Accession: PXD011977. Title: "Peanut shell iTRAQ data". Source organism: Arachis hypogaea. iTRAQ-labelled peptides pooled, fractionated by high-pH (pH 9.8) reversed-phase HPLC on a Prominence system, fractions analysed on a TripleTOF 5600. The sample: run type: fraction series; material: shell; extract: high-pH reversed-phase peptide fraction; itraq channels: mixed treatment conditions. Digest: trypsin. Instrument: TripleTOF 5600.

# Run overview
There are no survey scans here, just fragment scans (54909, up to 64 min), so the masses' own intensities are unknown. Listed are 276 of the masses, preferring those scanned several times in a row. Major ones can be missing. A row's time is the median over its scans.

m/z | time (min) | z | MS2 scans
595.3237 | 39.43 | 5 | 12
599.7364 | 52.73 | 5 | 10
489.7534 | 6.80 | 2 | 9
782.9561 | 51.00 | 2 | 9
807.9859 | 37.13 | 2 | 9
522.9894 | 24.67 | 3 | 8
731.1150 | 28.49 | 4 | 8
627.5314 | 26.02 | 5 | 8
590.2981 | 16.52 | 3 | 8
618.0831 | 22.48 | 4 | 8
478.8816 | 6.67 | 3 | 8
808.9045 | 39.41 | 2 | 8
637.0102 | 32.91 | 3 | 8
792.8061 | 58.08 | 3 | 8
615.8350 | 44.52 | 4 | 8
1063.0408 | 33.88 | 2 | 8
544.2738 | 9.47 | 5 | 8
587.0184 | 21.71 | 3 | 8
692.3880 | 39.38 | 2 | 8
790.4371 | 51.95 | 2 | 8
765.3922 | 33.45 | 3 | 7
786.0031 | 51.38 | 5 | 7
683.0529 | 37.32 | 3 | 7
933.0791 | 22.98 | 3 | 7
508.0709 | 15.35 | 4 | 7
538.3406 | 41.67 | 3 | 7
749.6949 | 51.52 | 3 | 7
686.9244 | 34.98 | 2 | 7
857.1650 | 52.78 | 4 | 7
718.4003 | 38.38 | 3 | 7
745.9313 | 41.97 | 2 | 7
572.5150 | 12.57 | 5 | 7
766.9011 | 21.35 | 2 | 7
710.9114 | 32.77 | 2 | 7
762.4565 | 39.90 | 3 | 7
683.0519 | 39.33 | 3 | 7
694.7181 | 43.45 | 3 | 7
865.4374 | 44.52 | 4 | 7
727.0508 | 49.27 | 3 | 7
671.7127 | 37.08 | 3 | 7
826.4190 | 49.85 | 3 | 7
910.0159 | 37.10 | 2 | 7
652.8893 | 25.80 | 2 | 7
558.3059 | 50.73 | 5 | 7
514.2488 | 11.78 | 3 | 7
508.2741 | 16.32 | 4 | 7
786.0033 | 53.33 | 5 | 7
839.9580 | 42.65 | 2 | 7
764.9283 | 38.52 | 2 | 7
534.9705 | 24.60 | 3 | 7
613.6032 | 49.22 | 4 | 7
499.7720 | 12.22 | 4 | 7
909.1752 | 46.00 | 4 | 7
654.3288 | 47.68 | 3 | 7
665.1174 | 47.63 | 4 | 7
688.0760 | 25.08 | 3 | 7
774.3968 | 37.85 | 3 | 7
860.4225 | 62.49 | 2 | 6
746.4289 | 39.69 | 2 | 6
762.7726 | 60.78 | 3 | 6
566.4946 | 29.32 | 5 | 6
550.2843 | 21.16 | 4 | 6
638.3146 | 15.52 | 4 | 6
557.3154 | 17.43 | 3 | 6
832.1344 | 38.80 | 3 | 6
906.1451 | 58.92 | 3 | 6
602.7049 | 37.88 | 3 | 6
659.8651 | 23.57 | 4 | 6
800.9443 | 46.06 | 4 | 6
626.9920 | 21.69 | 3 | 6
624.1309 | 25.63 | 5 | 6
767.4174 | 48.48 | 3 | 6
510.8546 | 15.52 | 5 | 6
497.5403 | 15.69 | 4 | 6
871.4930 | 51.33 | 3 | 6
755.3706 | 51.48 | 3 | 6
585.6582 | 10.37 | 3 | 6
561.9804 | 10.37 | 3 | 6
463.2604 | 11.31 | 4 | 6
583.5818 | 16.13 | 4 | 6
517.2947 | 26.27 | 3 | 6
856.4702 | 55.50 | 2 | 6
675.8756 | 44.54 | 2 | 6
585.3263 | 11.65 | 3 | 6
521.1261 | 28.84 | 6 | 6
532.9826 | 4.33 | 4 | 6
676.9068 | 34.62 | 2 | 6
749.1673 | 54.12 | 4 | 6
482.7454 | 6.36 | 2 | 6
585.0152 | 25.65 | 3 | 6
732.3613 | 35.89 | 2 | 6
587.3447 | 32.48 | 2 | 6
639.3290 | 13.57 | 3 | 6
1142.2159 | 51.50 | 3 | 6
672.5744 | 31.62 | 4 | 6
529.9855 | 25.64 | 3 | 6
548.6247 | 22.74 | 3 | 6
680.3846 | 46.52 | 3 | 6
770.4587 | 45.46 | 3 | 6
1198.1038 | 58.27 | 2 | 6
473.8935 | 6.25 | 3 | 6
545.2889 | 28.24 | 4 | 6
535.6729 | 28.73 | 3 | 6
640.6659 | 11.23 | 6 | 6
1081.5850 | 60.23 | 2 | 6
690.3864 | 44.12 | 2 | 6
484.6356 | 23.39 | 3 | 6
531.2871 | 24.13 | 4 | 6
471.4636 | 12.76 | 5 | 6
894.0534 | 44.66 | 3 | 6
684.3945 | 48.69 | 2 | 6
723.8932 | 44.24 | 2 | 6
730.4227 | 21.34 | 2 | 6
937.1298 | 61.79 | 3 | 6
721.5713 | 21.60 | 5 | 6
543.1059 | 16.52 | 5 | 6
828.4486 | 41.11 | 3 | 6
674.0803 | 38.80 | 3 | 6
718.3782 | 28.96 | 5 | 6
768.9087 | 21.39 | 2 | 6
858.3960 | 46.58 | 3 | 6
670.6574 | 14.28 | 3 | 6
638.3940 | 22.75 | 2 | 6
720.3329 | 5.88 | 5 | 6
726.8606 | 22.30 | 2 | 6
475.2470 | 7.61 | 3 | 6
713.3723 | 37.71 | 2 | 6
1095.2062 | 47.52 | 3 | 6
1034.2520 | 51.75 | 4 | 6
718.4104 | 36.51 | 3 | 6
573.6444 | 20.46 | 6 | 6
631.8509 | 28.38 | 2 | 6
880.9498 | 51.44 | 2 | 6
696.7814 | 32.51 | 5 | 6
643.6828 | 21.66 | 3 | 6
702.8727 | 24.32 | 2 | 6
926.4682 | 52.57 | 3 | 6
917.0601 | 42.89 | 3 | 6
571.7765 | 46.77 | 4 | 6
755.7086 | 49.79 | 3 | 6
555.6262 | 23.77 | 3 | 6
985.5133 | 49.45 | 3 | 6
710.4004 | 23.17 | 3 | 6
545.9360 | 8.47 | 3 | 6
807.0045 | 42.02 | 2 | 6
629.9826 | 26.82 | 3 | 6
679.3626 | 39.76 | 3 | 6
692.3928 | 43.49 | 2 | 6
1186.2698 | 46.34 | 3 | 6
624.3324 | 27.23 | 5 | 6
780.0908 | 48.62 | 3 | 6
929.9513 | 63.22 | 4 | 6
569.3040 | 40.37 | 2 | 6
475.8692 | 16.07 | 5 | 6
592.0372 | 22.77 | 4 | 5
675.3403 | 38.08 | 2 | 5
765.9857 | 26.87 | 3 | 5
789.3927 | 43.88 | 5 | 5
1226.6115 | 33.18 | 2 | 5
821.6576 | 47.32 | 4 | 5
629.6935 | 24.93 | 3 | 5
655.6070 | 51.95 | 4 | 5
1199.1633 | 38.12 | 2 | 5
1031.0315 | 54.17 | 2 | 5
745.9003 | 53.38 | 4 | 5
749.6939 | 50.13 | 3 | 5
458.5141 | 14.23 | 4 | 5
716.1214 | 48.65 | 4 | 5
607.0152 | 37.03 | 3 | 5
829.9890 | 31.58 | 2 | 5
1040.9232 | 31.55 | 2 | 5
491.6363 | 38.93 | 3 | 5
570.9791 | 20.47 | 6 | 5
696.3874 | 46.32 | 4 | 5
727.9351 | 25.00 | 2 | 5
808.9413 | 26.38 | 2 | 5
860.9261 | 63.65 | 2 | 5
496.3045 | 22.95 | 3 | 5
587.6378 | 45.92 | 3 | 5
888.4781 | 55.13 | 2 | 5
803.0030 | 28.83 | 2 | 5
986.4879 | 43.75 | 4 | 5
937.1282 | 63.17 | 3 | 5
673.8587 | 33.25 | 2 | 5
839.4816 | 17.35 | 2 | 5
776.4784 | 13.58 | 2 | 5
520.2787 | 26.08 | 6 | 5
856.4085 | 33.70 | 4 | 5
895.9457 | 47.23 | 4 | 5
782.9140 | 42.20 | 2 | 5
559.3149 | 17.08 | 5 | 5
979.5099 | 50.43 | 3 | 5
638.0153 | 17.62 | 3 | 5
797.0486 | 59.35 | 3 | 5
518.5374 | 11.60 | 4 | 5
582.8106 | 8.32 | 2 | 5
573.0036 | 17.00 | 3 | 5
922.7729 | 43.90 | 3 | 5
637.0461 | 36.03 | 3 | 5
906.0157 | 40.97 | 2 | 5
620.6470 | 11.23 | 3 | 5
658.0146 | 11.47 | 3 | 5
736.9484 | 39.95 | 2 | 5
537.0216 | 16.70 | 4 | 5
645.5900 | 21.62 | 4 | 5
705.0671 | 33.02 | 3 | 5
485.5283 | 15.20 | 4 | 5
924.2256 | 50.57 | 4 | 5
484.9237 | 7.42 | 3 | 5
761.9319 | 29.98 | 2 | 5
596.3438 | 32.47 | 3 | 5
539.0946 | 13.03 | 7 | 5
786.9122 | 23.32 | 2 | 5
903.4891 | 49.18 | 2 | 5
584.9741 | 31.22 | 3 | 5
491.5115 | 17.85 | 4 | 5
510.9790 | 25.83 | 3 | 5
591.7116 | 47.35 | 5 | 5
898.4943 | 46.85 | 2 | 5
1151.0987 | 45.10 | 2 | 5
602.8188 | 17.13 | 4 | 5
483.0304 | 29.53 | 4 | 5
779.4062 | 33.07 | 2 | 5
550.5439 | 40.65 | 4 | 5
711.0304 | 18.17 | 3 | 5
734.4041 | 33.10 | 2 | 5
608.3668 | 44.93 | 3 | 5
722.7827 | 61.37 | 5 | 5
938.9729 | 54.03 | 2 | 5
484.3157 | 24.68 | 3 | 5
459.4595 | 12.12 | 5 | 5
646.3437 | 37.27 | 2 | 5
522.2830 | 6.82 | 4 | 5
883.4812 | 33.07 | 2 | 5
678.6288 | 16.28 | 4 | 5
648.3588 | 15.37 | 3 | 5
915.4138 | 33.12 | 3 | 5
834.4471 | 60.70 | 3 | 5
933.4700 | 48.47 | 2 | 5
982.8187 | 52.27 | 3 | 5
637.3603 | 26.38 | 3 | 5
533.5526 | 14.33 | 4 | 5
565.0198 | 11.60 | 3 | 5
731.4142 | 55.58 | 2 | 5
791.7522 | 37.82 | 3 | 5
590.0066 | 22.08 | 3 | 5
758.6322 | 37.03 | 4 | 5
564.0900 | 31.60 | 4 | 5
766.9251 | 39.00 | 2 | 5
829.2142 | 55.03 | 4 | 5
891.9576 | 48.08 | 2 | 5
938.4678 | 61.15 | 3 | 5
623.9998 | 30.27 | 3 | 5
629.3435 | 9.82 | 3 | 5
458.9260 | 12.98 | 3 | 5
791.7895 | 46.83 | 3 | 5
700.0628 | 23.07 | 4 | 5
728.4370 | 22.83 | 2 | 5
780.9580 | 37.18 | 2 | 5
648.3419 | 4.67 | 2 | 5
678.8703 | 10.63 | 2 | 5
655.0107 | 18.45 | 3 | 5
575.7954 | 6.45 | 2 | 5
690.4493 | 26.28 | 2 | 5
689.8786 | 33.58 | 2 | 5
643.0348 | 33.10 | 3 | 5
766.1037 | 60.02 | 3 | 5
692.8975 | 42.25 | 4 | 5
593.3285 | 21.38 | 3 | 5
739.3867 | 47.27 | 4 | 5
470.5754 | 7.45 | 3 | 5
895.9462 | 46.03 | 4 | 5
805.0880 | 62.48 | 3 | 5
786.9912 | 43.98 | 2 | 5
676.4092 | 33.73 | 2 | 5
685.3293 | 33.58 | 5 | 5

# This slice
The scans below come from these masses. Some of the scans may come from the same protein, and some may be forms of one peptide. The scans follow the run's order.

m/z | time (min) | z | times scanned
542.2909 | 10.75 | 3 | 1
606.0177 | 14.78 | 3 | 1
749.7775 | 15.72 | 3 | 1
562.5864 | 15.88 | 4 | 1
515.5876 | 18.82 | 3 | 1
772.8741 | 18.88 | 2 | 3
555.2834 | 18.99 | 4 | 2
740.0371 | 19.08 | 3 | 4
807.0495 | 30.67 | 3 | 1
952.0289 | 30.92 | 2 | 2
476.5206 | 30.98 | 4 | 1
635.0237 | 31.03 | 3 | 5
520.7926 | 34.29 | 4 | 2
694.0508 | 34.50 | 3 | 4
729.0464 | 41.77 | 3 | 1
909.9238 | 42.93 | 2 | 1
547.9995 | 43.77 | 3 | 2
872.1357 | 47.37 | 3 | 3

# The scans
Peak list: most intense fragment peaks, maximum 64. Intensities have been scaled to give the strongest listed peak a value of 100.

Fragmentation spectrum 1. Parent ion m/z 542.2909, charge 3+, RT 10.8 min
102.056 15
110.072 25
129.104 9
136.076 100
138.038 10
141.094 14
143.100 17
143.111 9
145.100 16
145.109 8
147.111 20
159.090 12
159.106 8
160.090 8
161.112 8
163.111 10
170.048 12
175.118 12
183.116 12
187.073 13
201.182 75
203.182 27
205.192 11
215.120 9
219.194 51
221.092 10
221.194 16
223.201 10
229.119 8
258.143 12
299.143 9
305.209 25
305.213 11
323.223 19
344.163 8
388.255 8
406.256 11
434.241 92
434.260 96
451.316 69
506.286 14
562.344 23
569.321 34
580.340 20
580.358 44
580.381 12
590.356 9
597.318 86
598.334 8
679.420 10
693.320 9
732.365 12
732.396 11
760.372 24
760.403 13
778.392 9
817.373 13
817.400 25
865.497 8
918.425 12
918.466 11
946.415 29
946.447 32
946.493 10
Peak assignments: 451.316 = y1 | 580.358 = y2 | 679.420 = y3 | 865.497 = y5 | 434.260 = b1 | 597.318 = b2 | 760.372 = b3 | 817.400 = b4 | 946.447 = b5 | 562.344 = y2-18 | 406.256 = a1 | 569.321 = a2 | 732.396 = a3 | 221.092 = internal YG | 229.119 = internal EV | 136.076 = imm(Y) | 305.213 = cleaved tag
Peptide: [iTRAQ8plex]-EYYGEVEK[iTRAQ8plex], probability 99%

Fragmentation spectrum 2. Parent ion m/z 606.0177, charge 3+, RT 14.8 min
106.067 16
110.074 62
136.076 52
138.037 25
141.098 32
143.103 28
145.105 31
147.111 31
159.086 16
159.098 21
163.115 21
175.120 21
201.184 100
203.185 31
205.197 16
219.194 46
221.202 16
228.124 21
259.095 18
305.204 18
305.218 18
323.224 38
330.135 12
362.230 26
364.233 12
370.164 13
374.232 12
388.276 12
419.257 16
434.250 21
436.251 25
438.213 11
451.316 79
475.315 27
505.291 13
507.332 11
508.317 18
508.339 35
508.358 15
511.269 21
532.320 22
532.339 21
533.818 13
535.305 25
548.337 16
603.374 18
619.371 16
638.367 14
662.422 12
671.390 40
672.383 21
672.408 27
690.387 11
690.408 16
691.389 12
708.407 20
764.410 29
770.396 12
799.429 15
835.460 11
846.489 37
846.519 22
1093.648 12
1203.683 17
Peak assignments: 451.316 = y1 | 508.339 = y2 | 671.390 = y3 | 362.230 = b1 | 475.315 = b2 | 532.339 = b3 | 603.374 = b4 | 690.408 = b5 | 846.489 = b7 | 505.291 = y7-17^2 | 672.408 = b5-18 | 136.076 = imm(Y)
Peptide: [iTRAQ8plex]-GIGASVGVAQYGK[iTRAQ8plex] picked at isotope +1, probability 98%

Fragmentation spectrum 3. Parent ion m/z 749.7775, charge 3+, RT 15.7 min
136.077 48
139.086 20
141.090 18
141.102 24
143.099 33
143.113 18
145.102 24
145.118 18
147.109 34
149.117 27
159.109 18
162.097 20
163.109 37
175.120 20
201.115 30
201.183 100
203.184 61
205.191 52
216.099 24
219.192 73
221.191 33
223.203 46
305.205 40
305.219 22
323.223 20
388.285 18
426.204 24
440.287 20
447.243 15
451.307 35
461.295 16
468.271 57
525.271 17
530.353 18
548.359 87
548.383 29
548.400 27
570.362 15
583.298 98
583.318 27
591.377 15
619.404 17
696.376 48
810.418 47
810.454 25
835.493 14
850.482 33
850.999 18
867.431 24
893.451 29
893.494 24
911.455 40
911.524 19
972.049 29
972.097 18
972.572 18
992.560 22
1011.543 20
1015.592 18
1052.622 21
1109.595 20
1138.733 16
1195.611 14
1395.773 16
Peak assignments: 451.307 = y1 | 548.359 = y2 | 1138.733 = y5 | 619.404 = y6^2 | 468.271 = b1 | 583.298 = b2 | 696.376 = b3 | 810.418 = b4 | 911.455 = b5 | 1109.595 = b7 | 850.482 = b10^2 | 530.353 = y2-18 | 893.451 = b5-18 | 136.077 = imm(Y)
Peptide: [iTRAQ8plex]-YDLNTVVSAK[iTRAQ8plex]PK[iTRAQ8plex], probability 99%

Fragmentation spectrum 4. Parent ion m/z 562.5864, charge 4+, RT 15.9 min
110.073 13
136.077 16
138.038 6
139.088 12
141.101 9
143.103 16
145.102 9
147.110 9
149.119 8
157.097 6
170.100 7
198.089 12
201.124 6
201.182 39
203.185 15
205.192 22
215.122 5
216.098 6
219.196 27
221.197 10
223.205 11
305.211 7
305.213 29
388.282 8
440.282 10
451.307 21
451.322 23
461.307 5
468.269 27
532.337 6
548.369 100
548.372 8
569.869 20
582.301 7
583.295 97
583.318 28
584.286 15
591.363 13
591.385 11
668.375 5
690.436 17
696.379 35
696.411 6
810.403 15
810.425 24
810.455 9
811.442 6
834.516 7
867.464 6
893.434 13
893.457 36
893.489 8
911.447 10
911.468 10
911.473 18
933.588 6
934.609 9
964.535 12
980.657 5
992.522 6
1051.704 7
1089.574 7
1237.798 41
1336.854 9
The same neutral mass as scan 3, in a different charge state and at about the same time. Shared peaks include that scan's b1, b2, b3, b4, b5 and y2.
Peak assignments: 451.322 = y1 | 548.372 = y2 | 980.657 = y3 | 1051.704 = y4 | 569.869 = y5^2 | 1237.798 = y6 | 1336.854 = y7 | 468.269 = b1 | 583.295 = b2 | 696.379 = b3 | 810.425 = b4 | 911.473 = b5 | 893.457 = b5-18 | 992.522 = b6-18 | 440.282 = a1 | 668.375 = a3 | 690.436 = internal VSAK[iTRAQ8plex] | 136.077 = imm(Y) | 305.211 = cleaved tag
Peptide: [iTRAQ8plex]-YDLNTVVSAK[iTRAQ8plex]PK[iTRAQ8plex], probability 99%

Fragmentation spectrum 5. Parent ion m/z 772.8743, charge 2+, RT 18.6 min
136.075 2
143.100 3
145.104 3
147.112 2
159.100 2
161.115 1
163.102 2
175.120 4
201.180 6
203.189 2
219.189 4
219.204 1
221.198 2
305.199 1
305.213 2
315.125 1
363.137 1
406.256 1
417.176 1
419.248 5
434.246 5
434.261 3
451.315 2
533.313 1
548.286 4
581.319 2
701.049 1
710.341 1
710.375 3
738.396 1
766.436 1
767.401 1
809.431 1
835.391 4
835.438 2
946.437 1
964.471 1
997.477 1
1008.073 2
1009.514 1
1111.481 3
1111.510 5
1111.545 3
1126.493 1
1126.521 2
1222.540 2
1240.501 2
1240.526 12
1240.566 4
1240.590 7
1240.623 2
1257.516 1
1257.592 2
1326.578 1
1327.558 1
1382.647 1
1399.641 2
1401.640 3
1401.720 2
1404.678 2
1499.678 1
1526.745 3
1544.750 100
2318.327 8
Peak assignments: 175.120 = y1 | 419.248 = y3 | 548.286 = y4 | 835.391 = y7 | 1111.510 = y9 | 434.261 = b1 | 581.319 = b2 | 710.375 = b3 | 767.401 = b4 | 997.477 = b6 | 1126.521 = b7 | 946.437 = y8-18 | 406.256 = a1 | 1544.750 = precursor | 305.213 = cleaved tag
Peptide: [iTRAQ8plex]-EFEGTEEMIR, probability 90%

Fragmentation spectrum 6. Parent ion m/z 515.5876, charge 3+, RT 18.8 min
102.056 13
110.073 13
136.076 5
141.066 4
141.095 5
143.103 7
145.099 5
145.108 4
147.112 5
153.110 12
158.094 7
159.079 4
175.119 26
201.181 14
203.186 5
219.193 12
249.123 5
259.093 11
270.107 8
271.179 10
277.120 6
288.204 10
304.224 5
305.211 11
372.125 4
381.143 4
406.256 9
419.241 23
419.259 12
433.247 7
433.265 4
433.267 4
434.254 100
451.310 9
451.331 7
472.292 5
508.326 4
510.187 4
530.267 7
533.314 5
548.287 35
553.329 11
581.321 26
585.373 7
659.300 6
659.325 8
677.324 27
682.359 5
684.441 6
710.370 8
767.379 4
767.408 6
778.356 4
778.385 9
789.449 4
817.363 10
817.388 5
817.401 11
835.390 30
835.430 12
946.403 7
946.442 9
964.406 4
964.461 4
The same neutral mass as scan 5, in a different charge state and at about the same time. Recurring here: scan 5's b1, b2, b3, y1, y3, y4 and y7.
Peak assignments: 175.119 = y1 | 288.204 = y2 | 419.241 = y3 | 548.287 = y4 | 677.324 = y5 | 778.385 = y6 | 835.390 = y7 | 434.254 = b1 | 581.321 = b2 | 710.370 = b3 | 767.379 = b4 | 158.094 = y1-17 | 271.179 = y2-17 | 530.267 = y4-18 | 659.325 = y5-18 | 817.388 = y7-18 | 946.442 = y8-18 | 406.256 = a1 | 553.329 = a2 | 682.359 = a3 | 249.123 = internal FE-28 | 259.093 = internal EE | 277.120 = internal FE | 102.056 = imm(E) | 305.211 = cleaved tag
Peptide: [iTRAQ8plex]-EFEGTEEMIR, probability 99%

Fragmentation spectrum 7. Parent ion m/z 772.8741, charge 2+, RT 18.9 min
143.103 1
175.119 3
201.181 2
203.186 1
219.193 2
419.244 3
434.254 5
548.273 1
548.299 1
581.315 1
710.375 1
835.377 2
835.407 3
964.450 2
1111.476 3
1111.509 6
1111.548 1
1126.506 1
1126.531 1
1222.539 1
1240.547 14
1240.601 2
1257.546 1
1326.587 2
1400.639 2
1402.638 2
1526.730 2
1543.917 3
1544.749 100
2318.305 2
Same precursor as scan 5 and at about the same time. Shared peaks include scan 5's b1, b2, b3, b7, y1, y3, y7 and y9.
Peak assignments: 175.119 = y1 | 419.244 = y3 | 835.407 = y7 | 964.450 = y8 | 1111.509 = y9 | 434.254 = b1 | 581.315 = b2 | 710.375 = b3 | 1126.531 = b7 | 1257.546 = b8 | 1544.749 = precursor
Peptide: [iTRAQ8plex]-EFEGTEEMIR, probability 90%

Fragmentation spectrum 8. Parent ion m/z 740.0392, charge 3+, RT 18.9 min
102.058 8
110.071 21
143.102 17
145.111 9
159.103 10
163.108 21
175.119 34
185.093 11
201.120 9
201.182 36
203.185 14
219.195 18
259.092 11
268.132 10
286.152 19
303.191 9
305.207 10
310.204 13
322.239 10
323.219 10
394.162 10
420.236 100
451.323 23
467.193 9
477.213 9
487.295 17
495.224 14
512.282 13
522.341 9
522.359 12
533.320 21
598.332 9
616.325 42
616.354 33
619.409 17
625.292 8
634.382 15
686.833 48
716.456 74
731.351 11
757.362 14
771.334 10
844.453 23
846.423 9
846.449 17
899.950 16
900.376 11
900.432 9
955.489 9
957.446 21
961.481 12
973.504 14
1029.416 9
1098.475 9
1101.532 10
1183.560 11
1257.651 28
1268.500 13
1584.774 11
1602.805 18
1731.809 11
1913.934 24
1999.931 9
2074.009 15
Peak assignments: 175.119 = y1 | 487.295 = y4 | 844.453 = y7 | 973.504 = y8 | 1101.532 = y9 | 1257.651 = y10 | 686.833 = y11^2 | 1584.774 = y13 | 899.950 = y15^2 | 420.236 = b1 | 533.320 = b2 | 634.382 = b3 | 846.449 = b5 | 961.481 = b6 | 1602.805 = b11 | 1731.809 = b12 | 286.152 = y2-17 | 598.332 = y5-18 | 955.489 = y8-18 | 616.354 = b3-18
Peptide: [iTRAQ8plex]-DITPDDRQELDEALQR, probability 99%

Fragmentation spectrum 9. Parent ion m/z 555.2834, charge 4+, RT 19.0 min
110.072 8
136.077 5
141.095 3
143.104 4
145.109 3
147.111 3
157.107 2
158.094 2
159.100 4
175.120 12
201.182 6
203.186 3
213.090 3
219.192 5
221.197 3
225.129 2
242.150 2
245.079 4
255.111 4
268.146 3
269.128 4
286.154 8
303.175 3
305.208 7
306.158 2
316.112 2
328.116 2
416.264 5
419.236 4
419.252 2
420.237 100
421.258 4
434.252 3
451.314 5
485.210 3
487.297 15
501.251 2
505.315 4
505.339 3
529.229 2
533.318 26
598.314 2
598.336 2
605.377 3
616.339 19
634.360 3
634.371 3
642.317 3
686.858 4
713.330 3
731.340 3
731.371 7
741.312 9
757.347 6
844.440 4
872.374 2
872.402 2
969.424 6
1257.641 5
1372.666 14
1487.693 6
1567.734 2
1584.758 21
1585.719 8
Same neutral mass as scan 8, at another charge and at about the same time. The peaks in common include that scan's b1, b2, b3, y1, y4, y7, y10 and y13.
Peak assignments: 175.120 = y1 | 303.175 = y2 | 416.264 = y3 | 487.297 = y4 | 616.339 = y5 | 731.371 = y6 | 844.440 = y7 | 1257.641 = y10 | 1372.666 = y11 | 1487.693 = y12 | 1584.758 = y13 | 420.237 = b1 | 533.318 = b2 | 634.371 = b3 | 157.107 = y1-18 | 158.094 = y1-17 | 286.154 = y2-17 | 598.336 = y5-18 | 1567.734 = y13-17 | 242.150 = internal LQ | 316.112 = internal DEA | 741.312 = internal PDDRQE | 305.208 = cleaved tag
Peptide: [iTRAQ8plex]-DITPDDRQELDEALQR, probability 99%

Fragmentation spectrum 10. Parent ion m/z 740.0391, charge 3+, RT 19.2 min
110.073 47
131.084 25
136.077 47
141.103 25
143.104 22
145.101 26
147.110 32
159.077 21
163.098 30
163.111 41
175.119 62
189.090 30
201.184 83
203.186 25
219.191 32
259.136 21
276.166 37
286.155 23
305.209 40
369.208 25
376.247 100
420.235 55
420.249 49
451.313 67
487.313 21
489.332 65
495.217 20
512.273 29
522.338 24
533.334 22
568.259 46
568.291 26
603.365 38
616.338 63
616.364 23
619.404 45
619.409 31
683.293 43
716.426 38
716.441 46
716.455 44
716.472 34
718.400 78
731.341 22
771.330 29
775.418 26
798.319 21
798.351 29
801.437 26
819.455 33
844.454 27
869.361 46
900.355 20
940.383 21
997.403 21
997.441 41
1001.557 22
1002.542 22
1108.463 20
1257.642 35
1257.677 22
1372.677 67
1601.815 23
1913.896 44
The same precursor as scan 8 and at about the same time. Recurring here: scan 8's b1, y1, y7 and y10.
Peak assignments: 175.119 = y1 | 616.338 = y5 | 844.454 = y7 | 1257.642 = y10 | 1372.677 = y11 | 420.235 = b1 | 533.334 = b2 | 286.155 = y2-17 | 616.364 = b3-18
Peptide: [iTRAQ8plex]-DITPDDRQELDEALQR, probability 90%

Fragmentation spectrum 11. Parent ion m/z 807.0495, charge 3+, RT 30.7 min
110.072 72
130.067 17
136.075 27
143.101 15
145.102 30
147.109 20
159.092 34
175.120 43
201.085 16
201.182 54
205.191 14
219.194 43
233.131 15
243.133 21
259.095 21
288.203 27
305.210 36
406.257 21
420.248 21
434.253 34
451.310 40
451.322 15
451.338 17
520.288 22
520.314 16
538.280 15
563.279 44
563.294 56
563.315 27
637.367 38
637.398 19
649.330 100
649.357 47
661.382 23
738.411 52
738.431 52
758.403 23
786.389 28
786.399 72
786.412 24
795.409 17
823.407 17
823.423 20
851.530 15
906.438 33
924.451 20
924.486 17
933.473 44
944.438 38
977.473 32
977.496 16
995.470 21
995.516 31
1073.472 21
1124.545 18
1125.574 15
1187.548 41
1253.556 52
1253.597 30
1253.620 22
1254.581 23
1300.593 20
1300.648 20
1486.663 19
Peak assignments: 175.120 = y1 | 944.438 = y8 | 1073.472 = y9 | 1187.548 = y10 | 1300.593 = y11 | 1486.663 = y12 | 406.257 = b1 | 649.357 = b3 | 786.399 = b4 | 933.473 = b5 | 758.403 = a4 | 110.072 = imm(H) | 136.075 = imm(Y) | 159.092 = imm(W) | 305.210 = cleaved tag
Peptide: [iTRAQ8plex]-TNEHFWLNEGFTTYAER, probability 99%

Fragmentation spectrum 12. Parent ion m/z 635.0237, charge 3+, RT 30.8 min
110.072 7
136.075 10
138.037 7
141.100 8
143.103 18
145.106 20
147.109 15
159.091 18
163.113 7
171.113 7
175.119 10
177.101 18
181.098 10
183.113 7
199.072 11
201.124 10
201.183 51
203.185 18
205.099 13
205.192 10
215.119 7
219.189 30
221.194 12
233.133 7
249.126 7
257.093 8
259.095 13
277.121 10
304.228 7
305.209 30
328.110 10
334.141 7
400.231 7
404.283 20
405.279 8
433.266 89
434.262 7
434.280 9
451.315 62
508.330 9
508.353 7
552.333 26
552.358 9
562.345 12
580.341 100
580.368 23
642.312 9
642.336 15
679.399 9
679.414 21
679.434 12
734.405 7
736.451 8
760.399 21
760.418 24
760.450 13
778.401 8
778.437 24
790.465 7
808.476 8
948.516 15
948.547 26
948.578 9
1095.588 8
Peak assignments: 451.315 = y1 | 580.368 = y2 | 679.434 = y3 | 808.476 = y4 | 433.266 = b1 | 580.341 = b2 | 778.437 = b4 | 948.547 = b6 | 562.345 = y2-18 | 790.465 = y4-18 | 760.418 = b4-18 | 405.279 = a1 | 334.141 = internal GFE
Peptide: [iTRAQ8plex]-QFPTIGFEVEK[iTRAQ8plex], probability 99%

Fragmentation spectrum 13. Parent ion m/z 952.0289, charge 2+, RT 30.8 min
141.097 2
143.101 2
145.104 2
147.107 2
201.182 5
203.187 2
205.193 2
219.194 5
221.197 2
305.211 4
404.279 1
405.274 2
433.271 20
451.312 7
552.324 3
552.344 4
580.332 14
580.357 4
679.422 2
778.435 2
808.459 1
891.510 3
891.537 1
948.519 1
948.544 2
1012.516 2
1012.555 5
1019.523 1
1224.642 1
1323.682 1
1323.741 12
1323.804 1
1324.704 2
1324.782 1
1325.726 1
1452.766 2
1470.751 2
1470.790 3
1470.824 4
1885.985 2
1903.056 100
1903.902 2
Same neutral mass as scan 12, at another charge and at about the same time. Recurring here: scan 12's b1, b2, b4, b6, y1, y2, y3 and y4.
Peak assignments: 451.312 = y1 | 580.357 = y2 | 679.422 = y3 | 808.459 = y4 | 1012.555 = y6 | 1470.824 = y10 | 433.271 = b1 | 580.332 = b2 | 778.435 = b4 | 891.537 = b5 | 948.544 = b6 | 1224.642 = b8 | 1323.741 = b9 | 1452.766 = b10 | 405.274 = a1 | 552.344 = a2 | 1903.056 = precursor | 305.211 = cleaved tag
Peptide: [iTRAQ8plex]-QFPTIGFEVEK[iTRAQ8plex], probability 99%

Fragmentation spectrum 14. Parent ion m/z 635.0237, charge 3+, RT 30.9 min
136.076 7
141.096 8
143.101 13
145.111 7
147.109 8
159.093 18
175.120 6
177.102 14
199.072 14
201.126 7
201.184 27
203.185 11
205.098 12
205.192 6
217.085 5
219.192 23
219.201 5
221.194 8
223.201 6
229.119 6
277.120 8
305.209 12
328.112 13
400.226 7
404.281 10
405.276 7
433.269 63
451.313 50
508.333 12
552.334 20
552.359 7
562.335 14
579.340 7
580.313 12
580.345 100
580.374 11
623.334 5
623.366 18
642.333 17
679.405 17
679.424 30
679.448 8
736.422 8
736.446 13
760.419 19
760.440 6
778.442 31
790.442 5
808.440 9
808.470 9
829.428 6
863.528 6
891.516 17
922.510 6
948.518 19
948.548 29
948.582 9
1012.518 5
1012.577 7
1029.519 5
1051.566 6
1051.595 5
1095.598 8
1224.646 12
Same precursor as scan 12 and at about the same time. Shared peaks include scan 12's b1, b2, b4, b6, y1, y3 and y4.
Peak assignments: 451.313 = y1 | 679.424 = y3 | 808.470 = y4 | 1012.577 = y6 | 433.269 = b1 | 580.345 = b2 | 778.442 = b4 | 891.516 = b5 | 948.548 = b6 | 1095.598 = b7 | 1224.646 = b8 | 790.442 = y4-18 | 562.335 = b2-18 | 760.419 = b4-18 | 405.276 = a1 | 552.334 = a2 | 863.528 = a5 | 177.102 = internal GF-28 | 205.098 = internal GF | 229.119 = internal EV | 305.209 = cleaved tag
Peptide: [iTRAQ8plex]-QFPTIGFEVEK[iTRAQ8plex], probability 99%

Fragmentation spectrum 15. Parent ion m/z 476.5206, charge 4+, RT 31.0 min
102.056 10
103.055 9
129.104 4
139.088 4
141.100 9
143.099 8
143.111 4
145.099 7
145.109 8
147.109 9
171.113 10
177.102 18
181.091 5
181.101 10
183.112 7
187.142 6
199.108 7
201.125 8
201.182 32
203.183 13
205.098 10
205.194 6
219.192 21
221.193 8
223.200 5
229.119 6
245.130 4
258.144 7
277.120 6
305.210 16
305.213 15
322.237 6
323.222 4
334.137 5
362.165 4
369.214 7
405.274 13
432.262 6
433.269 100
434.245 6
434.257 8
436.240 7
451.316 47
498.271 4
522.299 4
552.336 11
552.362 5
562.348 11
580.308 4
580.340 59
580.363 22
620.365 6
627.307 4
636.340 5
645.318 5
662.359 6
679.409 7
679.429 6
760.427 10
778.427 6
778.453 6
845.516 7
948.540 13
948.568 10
The same neutral mass as scan 12, at another charge and at about the same time. Shared peaks include scan 12's b1, b2, b4, b6, y1, y2 and y3.
Peak assignments: 451.316 = y1 | 580.363 = y2 | 679.429 = y3 | 433.269 = b1 | 580.340 = b2 | 778.427 = b4 | 948.540 = b6 | 562.348 = y2-18 | 498.271 = y6-17^2 | 760.427 = b4-18 | 405.274 = a1 | 552.336 = a2 | 171.113 = internal IG | 177.102 = internal GF-28 | 199.108 = internal PT | 205.098 = internal GF | 229.119 = internal EV | 277.120 = internal FE | 334.137 = internal GFE | 369.214 = internal PTIG | 645.318 = internal PTIGFE | 305.210 = cleaved tag
Peptide: [iTRAQ8plex]-QFPTIGFEVEK[iTRAQ8plex], probability 99%

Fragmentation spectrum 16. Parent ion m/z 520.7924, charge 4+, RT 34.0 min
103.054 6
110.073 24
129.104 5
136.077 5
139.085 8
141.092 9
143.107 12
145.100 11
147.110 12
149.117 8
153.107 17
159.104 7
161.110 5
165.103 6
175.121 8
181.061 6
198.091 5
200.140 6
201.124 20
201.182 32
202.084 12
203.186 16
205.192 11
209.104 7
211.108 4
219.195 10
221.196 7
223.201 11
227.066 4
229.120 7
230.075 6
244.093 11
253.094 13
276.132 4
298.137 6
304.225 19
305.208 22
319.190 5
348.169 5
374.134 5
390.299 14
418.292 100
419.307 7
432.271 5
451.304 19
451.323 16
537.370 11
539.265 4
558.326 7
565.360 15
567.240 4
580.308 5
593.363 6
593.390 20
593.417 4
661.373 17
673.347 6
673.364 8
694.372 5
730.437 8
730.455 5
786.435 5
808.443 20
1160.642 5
Peak assignments: 593.390 = y3 | 730.455 = y4 | 580.308 = y8^2 | 694.372 = y10^2 | 418.292 = b1 | 565.360 = b2 | 808.443 = b4 | 390.299 = a1 | 537.370 = a2 | 110.073 = imm(H) | 305.208 = cleaved tag
Peptide: [iTRAQ8plex]-LFQDISNLDHAAK[iTRAQ8plex], probability 99%

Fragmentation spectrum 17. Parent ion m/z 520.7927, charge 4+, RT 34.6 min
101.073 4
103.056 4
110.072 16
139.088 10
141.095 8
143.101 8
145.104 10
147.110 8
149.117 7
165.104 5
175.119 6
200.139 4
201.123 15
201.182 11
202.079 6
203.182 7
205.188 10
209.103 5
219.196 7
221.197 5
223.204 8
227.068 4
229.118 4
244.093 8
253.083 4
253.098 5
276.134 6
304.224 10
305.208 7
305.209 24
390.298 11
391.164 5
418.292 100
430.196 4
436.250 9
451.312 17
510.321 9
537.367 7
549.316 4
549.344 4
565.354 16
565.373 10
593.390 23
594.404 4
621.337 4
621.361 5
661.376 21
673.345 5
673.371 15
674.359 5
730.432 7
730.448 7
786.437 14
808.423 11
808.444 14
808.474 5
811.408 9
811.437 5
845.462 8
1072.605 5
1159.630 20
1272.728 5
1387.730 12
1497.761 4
Same precursor as scan 16. The peaks in common include scan 16's b1, b2, b4, y3 and y4.
Peak assignments: 451.312 = y1 | 593.390 = y3 | 730.448 = y4 | 845.462 = y5 | 1072.605 = y7 | 1159.630 = y8 | 1272.728 = y9 | 1387.730 = y10 | 418.292 = b1 | 565.373 = b2 | 808.444 = b4 | 1497.761 = y11-18 | 390.298 = a1 | 537.367 = a2 | 110.072 = imm(H) | 305.209 = cleaved tag
Peptide: [iTRAQ8plex]-LFQDISNLDHAAK[iTRAQ8plex], probability 99%

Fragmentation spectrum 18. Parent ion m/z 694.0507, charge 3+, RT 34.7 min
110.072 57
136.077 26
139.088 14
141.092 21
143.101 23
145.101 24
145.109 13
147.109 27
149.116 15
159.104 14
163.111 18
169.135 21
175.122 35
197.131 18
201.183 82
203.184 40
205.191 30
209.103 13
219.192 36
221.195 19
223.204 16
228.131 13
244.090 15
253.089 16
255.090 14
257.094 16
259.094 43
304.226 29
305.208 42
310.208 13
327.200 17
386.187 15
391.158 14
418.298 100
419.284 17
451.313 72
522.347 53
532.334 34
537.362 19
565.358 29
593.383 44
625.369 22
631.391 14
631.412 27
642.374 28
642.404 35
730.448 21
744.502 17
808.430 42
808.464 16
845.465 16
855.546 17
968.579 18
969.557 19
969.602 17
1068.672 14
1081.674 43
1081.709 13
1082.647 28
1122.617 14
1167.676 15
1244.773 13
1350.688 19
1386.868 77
Same neutral mass as scan 16, in a different charge state. Recurring here: that scan's b1, b2, b4, y3 and y4.
Peak assignments: 451.313 = y1 | 522.347 = y2 | 593.383 = y3 | 730.448 = y4 | 845.465 = y5 | 418.298 = b1 | 565.358 = b2 | 808.430 = b4 | 1122.617 = b7 | 1350.688 = b9 | 537.362 = a2 | 391.158 = internal FQD | 110.072 = imm(H) | 305.208 = cleaved tag
Peptide: [iTRAQ8plex]-LFQDISNLDHAAK[iTRAQ8plex], probability 99%

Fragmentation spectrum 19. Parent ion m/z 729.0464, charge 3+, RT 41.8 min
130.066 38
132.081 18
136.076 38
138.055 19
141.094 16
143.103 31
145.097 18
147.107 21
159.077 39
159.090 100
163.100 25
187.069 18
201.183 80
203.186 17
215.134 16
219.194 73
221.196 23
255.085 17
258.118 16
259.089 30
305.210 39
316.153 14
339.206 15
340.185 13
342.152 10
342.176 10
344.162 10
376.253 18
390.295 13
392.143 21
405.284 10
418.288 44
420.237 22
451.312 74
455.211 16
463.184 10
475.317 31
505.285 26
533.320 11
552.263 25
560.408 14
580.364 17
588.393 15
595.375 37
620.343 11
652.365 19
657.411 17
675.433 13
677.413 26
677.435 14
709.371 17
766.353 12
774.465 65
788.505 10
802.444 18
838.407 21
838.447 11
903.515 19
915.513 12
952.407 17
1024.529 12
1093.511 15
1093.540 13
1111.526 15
Peak assignments: 451.312 = y1 | 580.364 = y2 | 677.413 = y3 | 339.206 = y3^2 | 774.465 = y4 | 376.253 = b1 | 505.285 = b2 | 652.365 = b3 | 709.371 = b4 | 838.407 = b5 | 1111.526 = b7 | 1093.540 = b7-18 | 159.090 = imm(W) | 305.210 = cleaved tag
Peptide: [iTRAQ8plex]-AEFGEWSWLPPEK[iTRAQ8plex] picked at isotope +1, probability 99%

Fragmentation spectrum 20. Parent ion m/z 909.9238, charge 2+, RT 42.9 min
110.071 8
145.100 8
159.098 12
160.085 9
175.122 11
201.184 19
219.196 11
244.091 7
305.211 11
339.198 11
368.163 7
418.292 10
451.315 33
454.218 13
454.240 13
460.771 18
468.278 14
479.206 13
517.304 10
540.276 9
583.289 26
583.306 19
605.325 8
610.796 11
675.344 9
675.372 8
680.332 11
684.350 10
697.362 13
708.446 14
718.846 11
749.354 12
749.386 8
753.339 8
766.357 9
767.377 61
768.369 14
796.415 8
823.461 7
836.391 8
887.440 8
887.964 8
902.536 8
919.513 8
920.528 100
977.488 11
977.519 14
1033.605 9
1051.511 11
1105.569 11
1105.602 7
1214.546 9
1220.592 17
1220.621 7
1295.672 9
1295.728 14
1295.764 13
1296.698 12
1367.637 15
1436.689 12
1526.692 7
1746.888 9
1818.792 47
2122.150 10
Peak assignments: 175.122 = y1 | 768.369 = y6 | 1214.546 = y10 | 605.325 = b4 | 1051.511 = b8
Peptide: [iTRAQ8plex]-GGADSPFDLDSMFR, probability 60%

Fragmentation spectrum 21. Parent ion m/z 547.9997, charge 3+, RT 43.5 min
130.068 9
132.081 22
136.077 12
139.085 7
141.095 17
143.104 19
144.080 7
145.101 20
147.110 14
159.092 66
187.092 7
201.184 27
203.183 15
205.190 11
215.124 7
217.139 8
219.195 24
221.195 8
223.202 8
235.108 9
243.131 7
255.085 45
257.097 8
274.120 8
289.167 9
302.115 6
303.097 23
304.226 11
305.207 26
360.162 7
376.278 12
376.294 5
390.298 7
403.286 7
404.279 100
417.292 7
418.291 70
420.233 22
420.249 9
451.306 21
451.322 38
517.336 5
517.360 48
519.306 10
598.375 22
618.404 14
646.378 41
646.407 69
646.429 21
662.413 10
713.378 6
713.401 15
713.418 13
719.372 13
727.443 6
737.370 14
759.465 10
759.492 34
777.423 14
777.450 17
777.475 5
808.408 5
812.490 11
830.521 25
Peak assignments: 451.322 = y1 | 598.375 = y2 | 713.418 = y3 | 812.490 = y4 | 404.279 = b1 | 517.360 = b2 | 646.407 = b3 | 759.492 = b4 | 830.521 = b5 | 618.404 = a3
Peptide: [iTRAQ8plex]-VIELAVDFK[iTRAQ8plex], probability 99%

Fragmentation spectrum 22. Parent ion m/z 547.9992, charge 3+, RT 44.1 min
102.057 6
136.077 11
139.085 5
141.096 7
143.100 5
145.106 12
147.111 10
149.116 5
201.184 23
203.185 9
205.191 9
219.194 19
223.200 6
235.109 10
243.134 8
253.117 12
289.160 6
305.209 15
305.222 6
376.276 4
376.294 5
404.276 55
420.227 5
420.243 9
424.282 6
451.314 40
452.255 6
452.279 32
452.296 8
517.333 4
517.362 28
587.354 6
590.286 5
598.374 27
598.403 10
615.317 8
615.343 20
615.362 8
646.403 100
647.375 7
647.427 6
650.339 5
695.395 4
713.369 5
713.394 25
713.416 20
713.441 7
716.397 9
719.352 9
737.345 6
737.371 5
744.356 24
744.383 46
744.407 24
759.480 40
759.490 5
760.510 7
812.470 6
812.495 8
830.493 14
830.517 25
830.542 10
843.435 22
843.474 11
The same precursor as scan 21. Shared peaks include scan 21's b1, b2, b3, b4, b5, y1, y2 and y3.
Peak assignments: 451.314 = y1 | 598.374 = y2 | 713.416 = y3 | 812.470 = y4 | 404.276 = b1 | 517.362 = b2 | 646.403 = b3 | 759.490 = b4 | 830.517 = b5 | 695.395 = y3-18 | 812.495 = b5-18 | 376.276 = a1 | 305.209 = cleaved tag
Peptide: [iTRAQ8plex]-VIELAVDFK[iTRAQ8plex], probability 99%

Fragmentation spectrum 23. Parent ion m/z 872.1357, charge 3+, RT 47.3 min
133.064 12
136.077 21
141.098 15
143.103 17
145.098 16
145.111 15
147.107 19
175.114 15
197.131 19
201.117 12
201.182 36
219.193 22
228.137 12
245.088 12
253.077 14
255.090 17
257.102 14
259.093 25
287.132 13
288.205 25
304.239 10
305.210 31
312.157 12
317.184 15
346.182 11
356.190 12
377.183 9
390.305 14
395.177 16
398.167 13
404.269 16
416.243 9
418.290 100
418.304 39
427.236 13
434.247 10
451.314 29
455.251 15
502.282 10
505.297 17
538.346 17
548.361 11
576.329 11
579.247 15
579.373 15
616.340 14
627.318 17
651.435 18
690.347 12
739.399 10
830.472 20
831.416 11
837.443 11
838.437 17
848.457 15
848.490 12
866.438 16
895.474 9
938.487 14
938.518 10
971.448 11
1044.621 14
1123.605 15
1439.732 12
Peak assignments: 451.314 = y1 | 538.346 = y2 | 651.435 = y3 | 1123.605 = y7 | 418.290 = b1 | 848.490 = b5 | 1044.621 = b7 | 830.472 = b5-18 | 390.305 = a1 | 305.210 = cleaved tag
Peptide: [iTRAQ8plex]-IPMTTPVFTQAIDDELSK[iTRAQ8plex], probability 90%

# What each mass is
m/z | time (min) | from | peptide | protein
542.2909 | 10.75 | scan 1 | [iTRAQ8plex]-EYYGEVEK[iTRAQ8plex] | Leucine aminopeptidase (A0A444XUU8)
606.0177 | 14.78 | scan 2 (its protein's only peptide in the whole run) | [iTRAQ8plex]-GIGASVGVAQYGK[iTRAQ8plex] picked at isotope +1 | Heparanase-like protein (A0A444WWK9) (rests on one peptide)
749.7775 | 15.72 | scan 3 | [iTRAQ8plex]-YDLNTVVSAK[iTRAQ8plex]PK[iTRAQ8plex] | 16 kDa subunit of oxygen evolving system of photosystem II (A0A445EH87)
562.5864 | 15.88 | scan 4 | [iTRAQ8plex]-YDLNTVVSAK[iTRAQ8plex]PK[iTRAQ8plex] | 16 kDa subunit of oxygen evolving system of photosystem II (A0A445EH87)
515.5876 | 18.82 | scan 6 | [iTRAQ8plex]-EFEGTEEMIR | Leucine aminopeptidase (A0A444XUU8)
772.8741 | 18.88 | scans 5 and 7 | [iTRAQ8plex]-EFEGTEEMIR | Leucine aminopeptidase (A0A444XUU8)
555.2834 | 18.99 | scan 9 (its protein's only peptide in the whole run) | [iTRAQ8plex]-DITPDDRQELDEALQR | PEPC3 (rests on one peptide)
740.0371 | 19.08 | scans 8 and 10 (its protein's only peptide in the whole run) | [iTRAQ8plex]-DITPDDRQELDEALQR | PEPC3 (rests on one peptide)
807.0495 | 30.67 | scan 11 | [iTRAQ8plex]-TNEHFWLNEGFTTYAER | Leucine aminopeptidase (A0A444XUU8)
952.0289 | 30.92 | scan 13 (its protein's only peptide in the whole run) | [iTRAQ8plex]-QFPTIGFEVEK[iTRAQ8plex] | Serine hydroxymethyltransferase (A0A444Y9V9) (rests on one peptide)
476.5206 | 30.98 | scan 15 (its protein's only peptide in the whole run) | [iTRAQ8plex]-QFPTIGFEVEK[iTRAQ8plex] | Serine hydroxymethyltransferase (A0A444Y9V9) (rests on one peptide)
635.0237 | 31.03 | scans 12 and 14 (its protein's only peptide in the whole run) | [iTRAQ8plex]-QFPTIGFEVEK[iTRAQ8plex] | Serine hydroxymethyltransferase (A0A444Y9V9) (rests on one peptide)
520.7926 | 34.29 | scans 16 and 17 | [iTRAQ8plex]-LFQDISNLDHAAK[iTRAQ8plex] | 16 kDa subunit of oxygen evolving system of photosystem II (A0A445EH87)
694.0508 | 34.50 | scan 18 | [iTRAQ8plex]-LFQDISNLDHAAK[iTRAQ8plex] | 16 kDa subunit of oxygen evolving system of photosystem II (A0A445EH87)
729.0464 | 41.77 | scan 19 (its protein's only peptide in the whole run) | [iTRAQ8plex]-AEFGEWSWLPPEK[iTRAQ8plex] picked at isotope +1 | Nudix hydrolase 26 (A0A6B9VE69) (rests on one peptide)
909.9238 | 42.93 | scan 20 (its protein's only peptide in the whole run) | [iTRAQ8plex]-GGADSPFDLDSMFR (uncertain) | J domain-containing protein (A0A445DSV9), if the peptide is right (rests on one peptide)
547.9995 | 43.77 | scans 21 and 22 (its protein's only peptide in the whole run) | [iTRAQ8plex]-VIELAVDFK[iTRAQ8plex] | Nudix hydrolase 26 (A0A6B9VE69) (rests on one peptide)
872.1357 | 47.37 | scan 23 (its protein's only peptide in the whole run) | [iTRAQ8plex]-IPMTTPVFTQAIDDELSK[iTRAQ8plex] | SOUL heme-binding protein (A0A445D0C1) (rests on one peptide)

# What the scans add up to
- Scans 1, 5, 6, 7 and 11: 3 peptides of Leucine aminopeptidase (Ahy_B09g099503, A0A444XUU8). These scans cover residues 241-250, 318-334 and 546-553 of its 609 residues.
- Scans 3, 4, 16, 17 and 18: 2 peptides of 16 kDa subunit of oxygen evolving system of photosystem II (Ahy_A02g009518, A0A445EH87). These scans cover residues 174-185 and 198-210 of its 236 residues.
- Scans 19, 21 and 22: 2 peptides of Nudix hydrolase 26 (DS421_19g662460, A0A6B9VE69). These scans cover residues 164-185 of its 201 residues.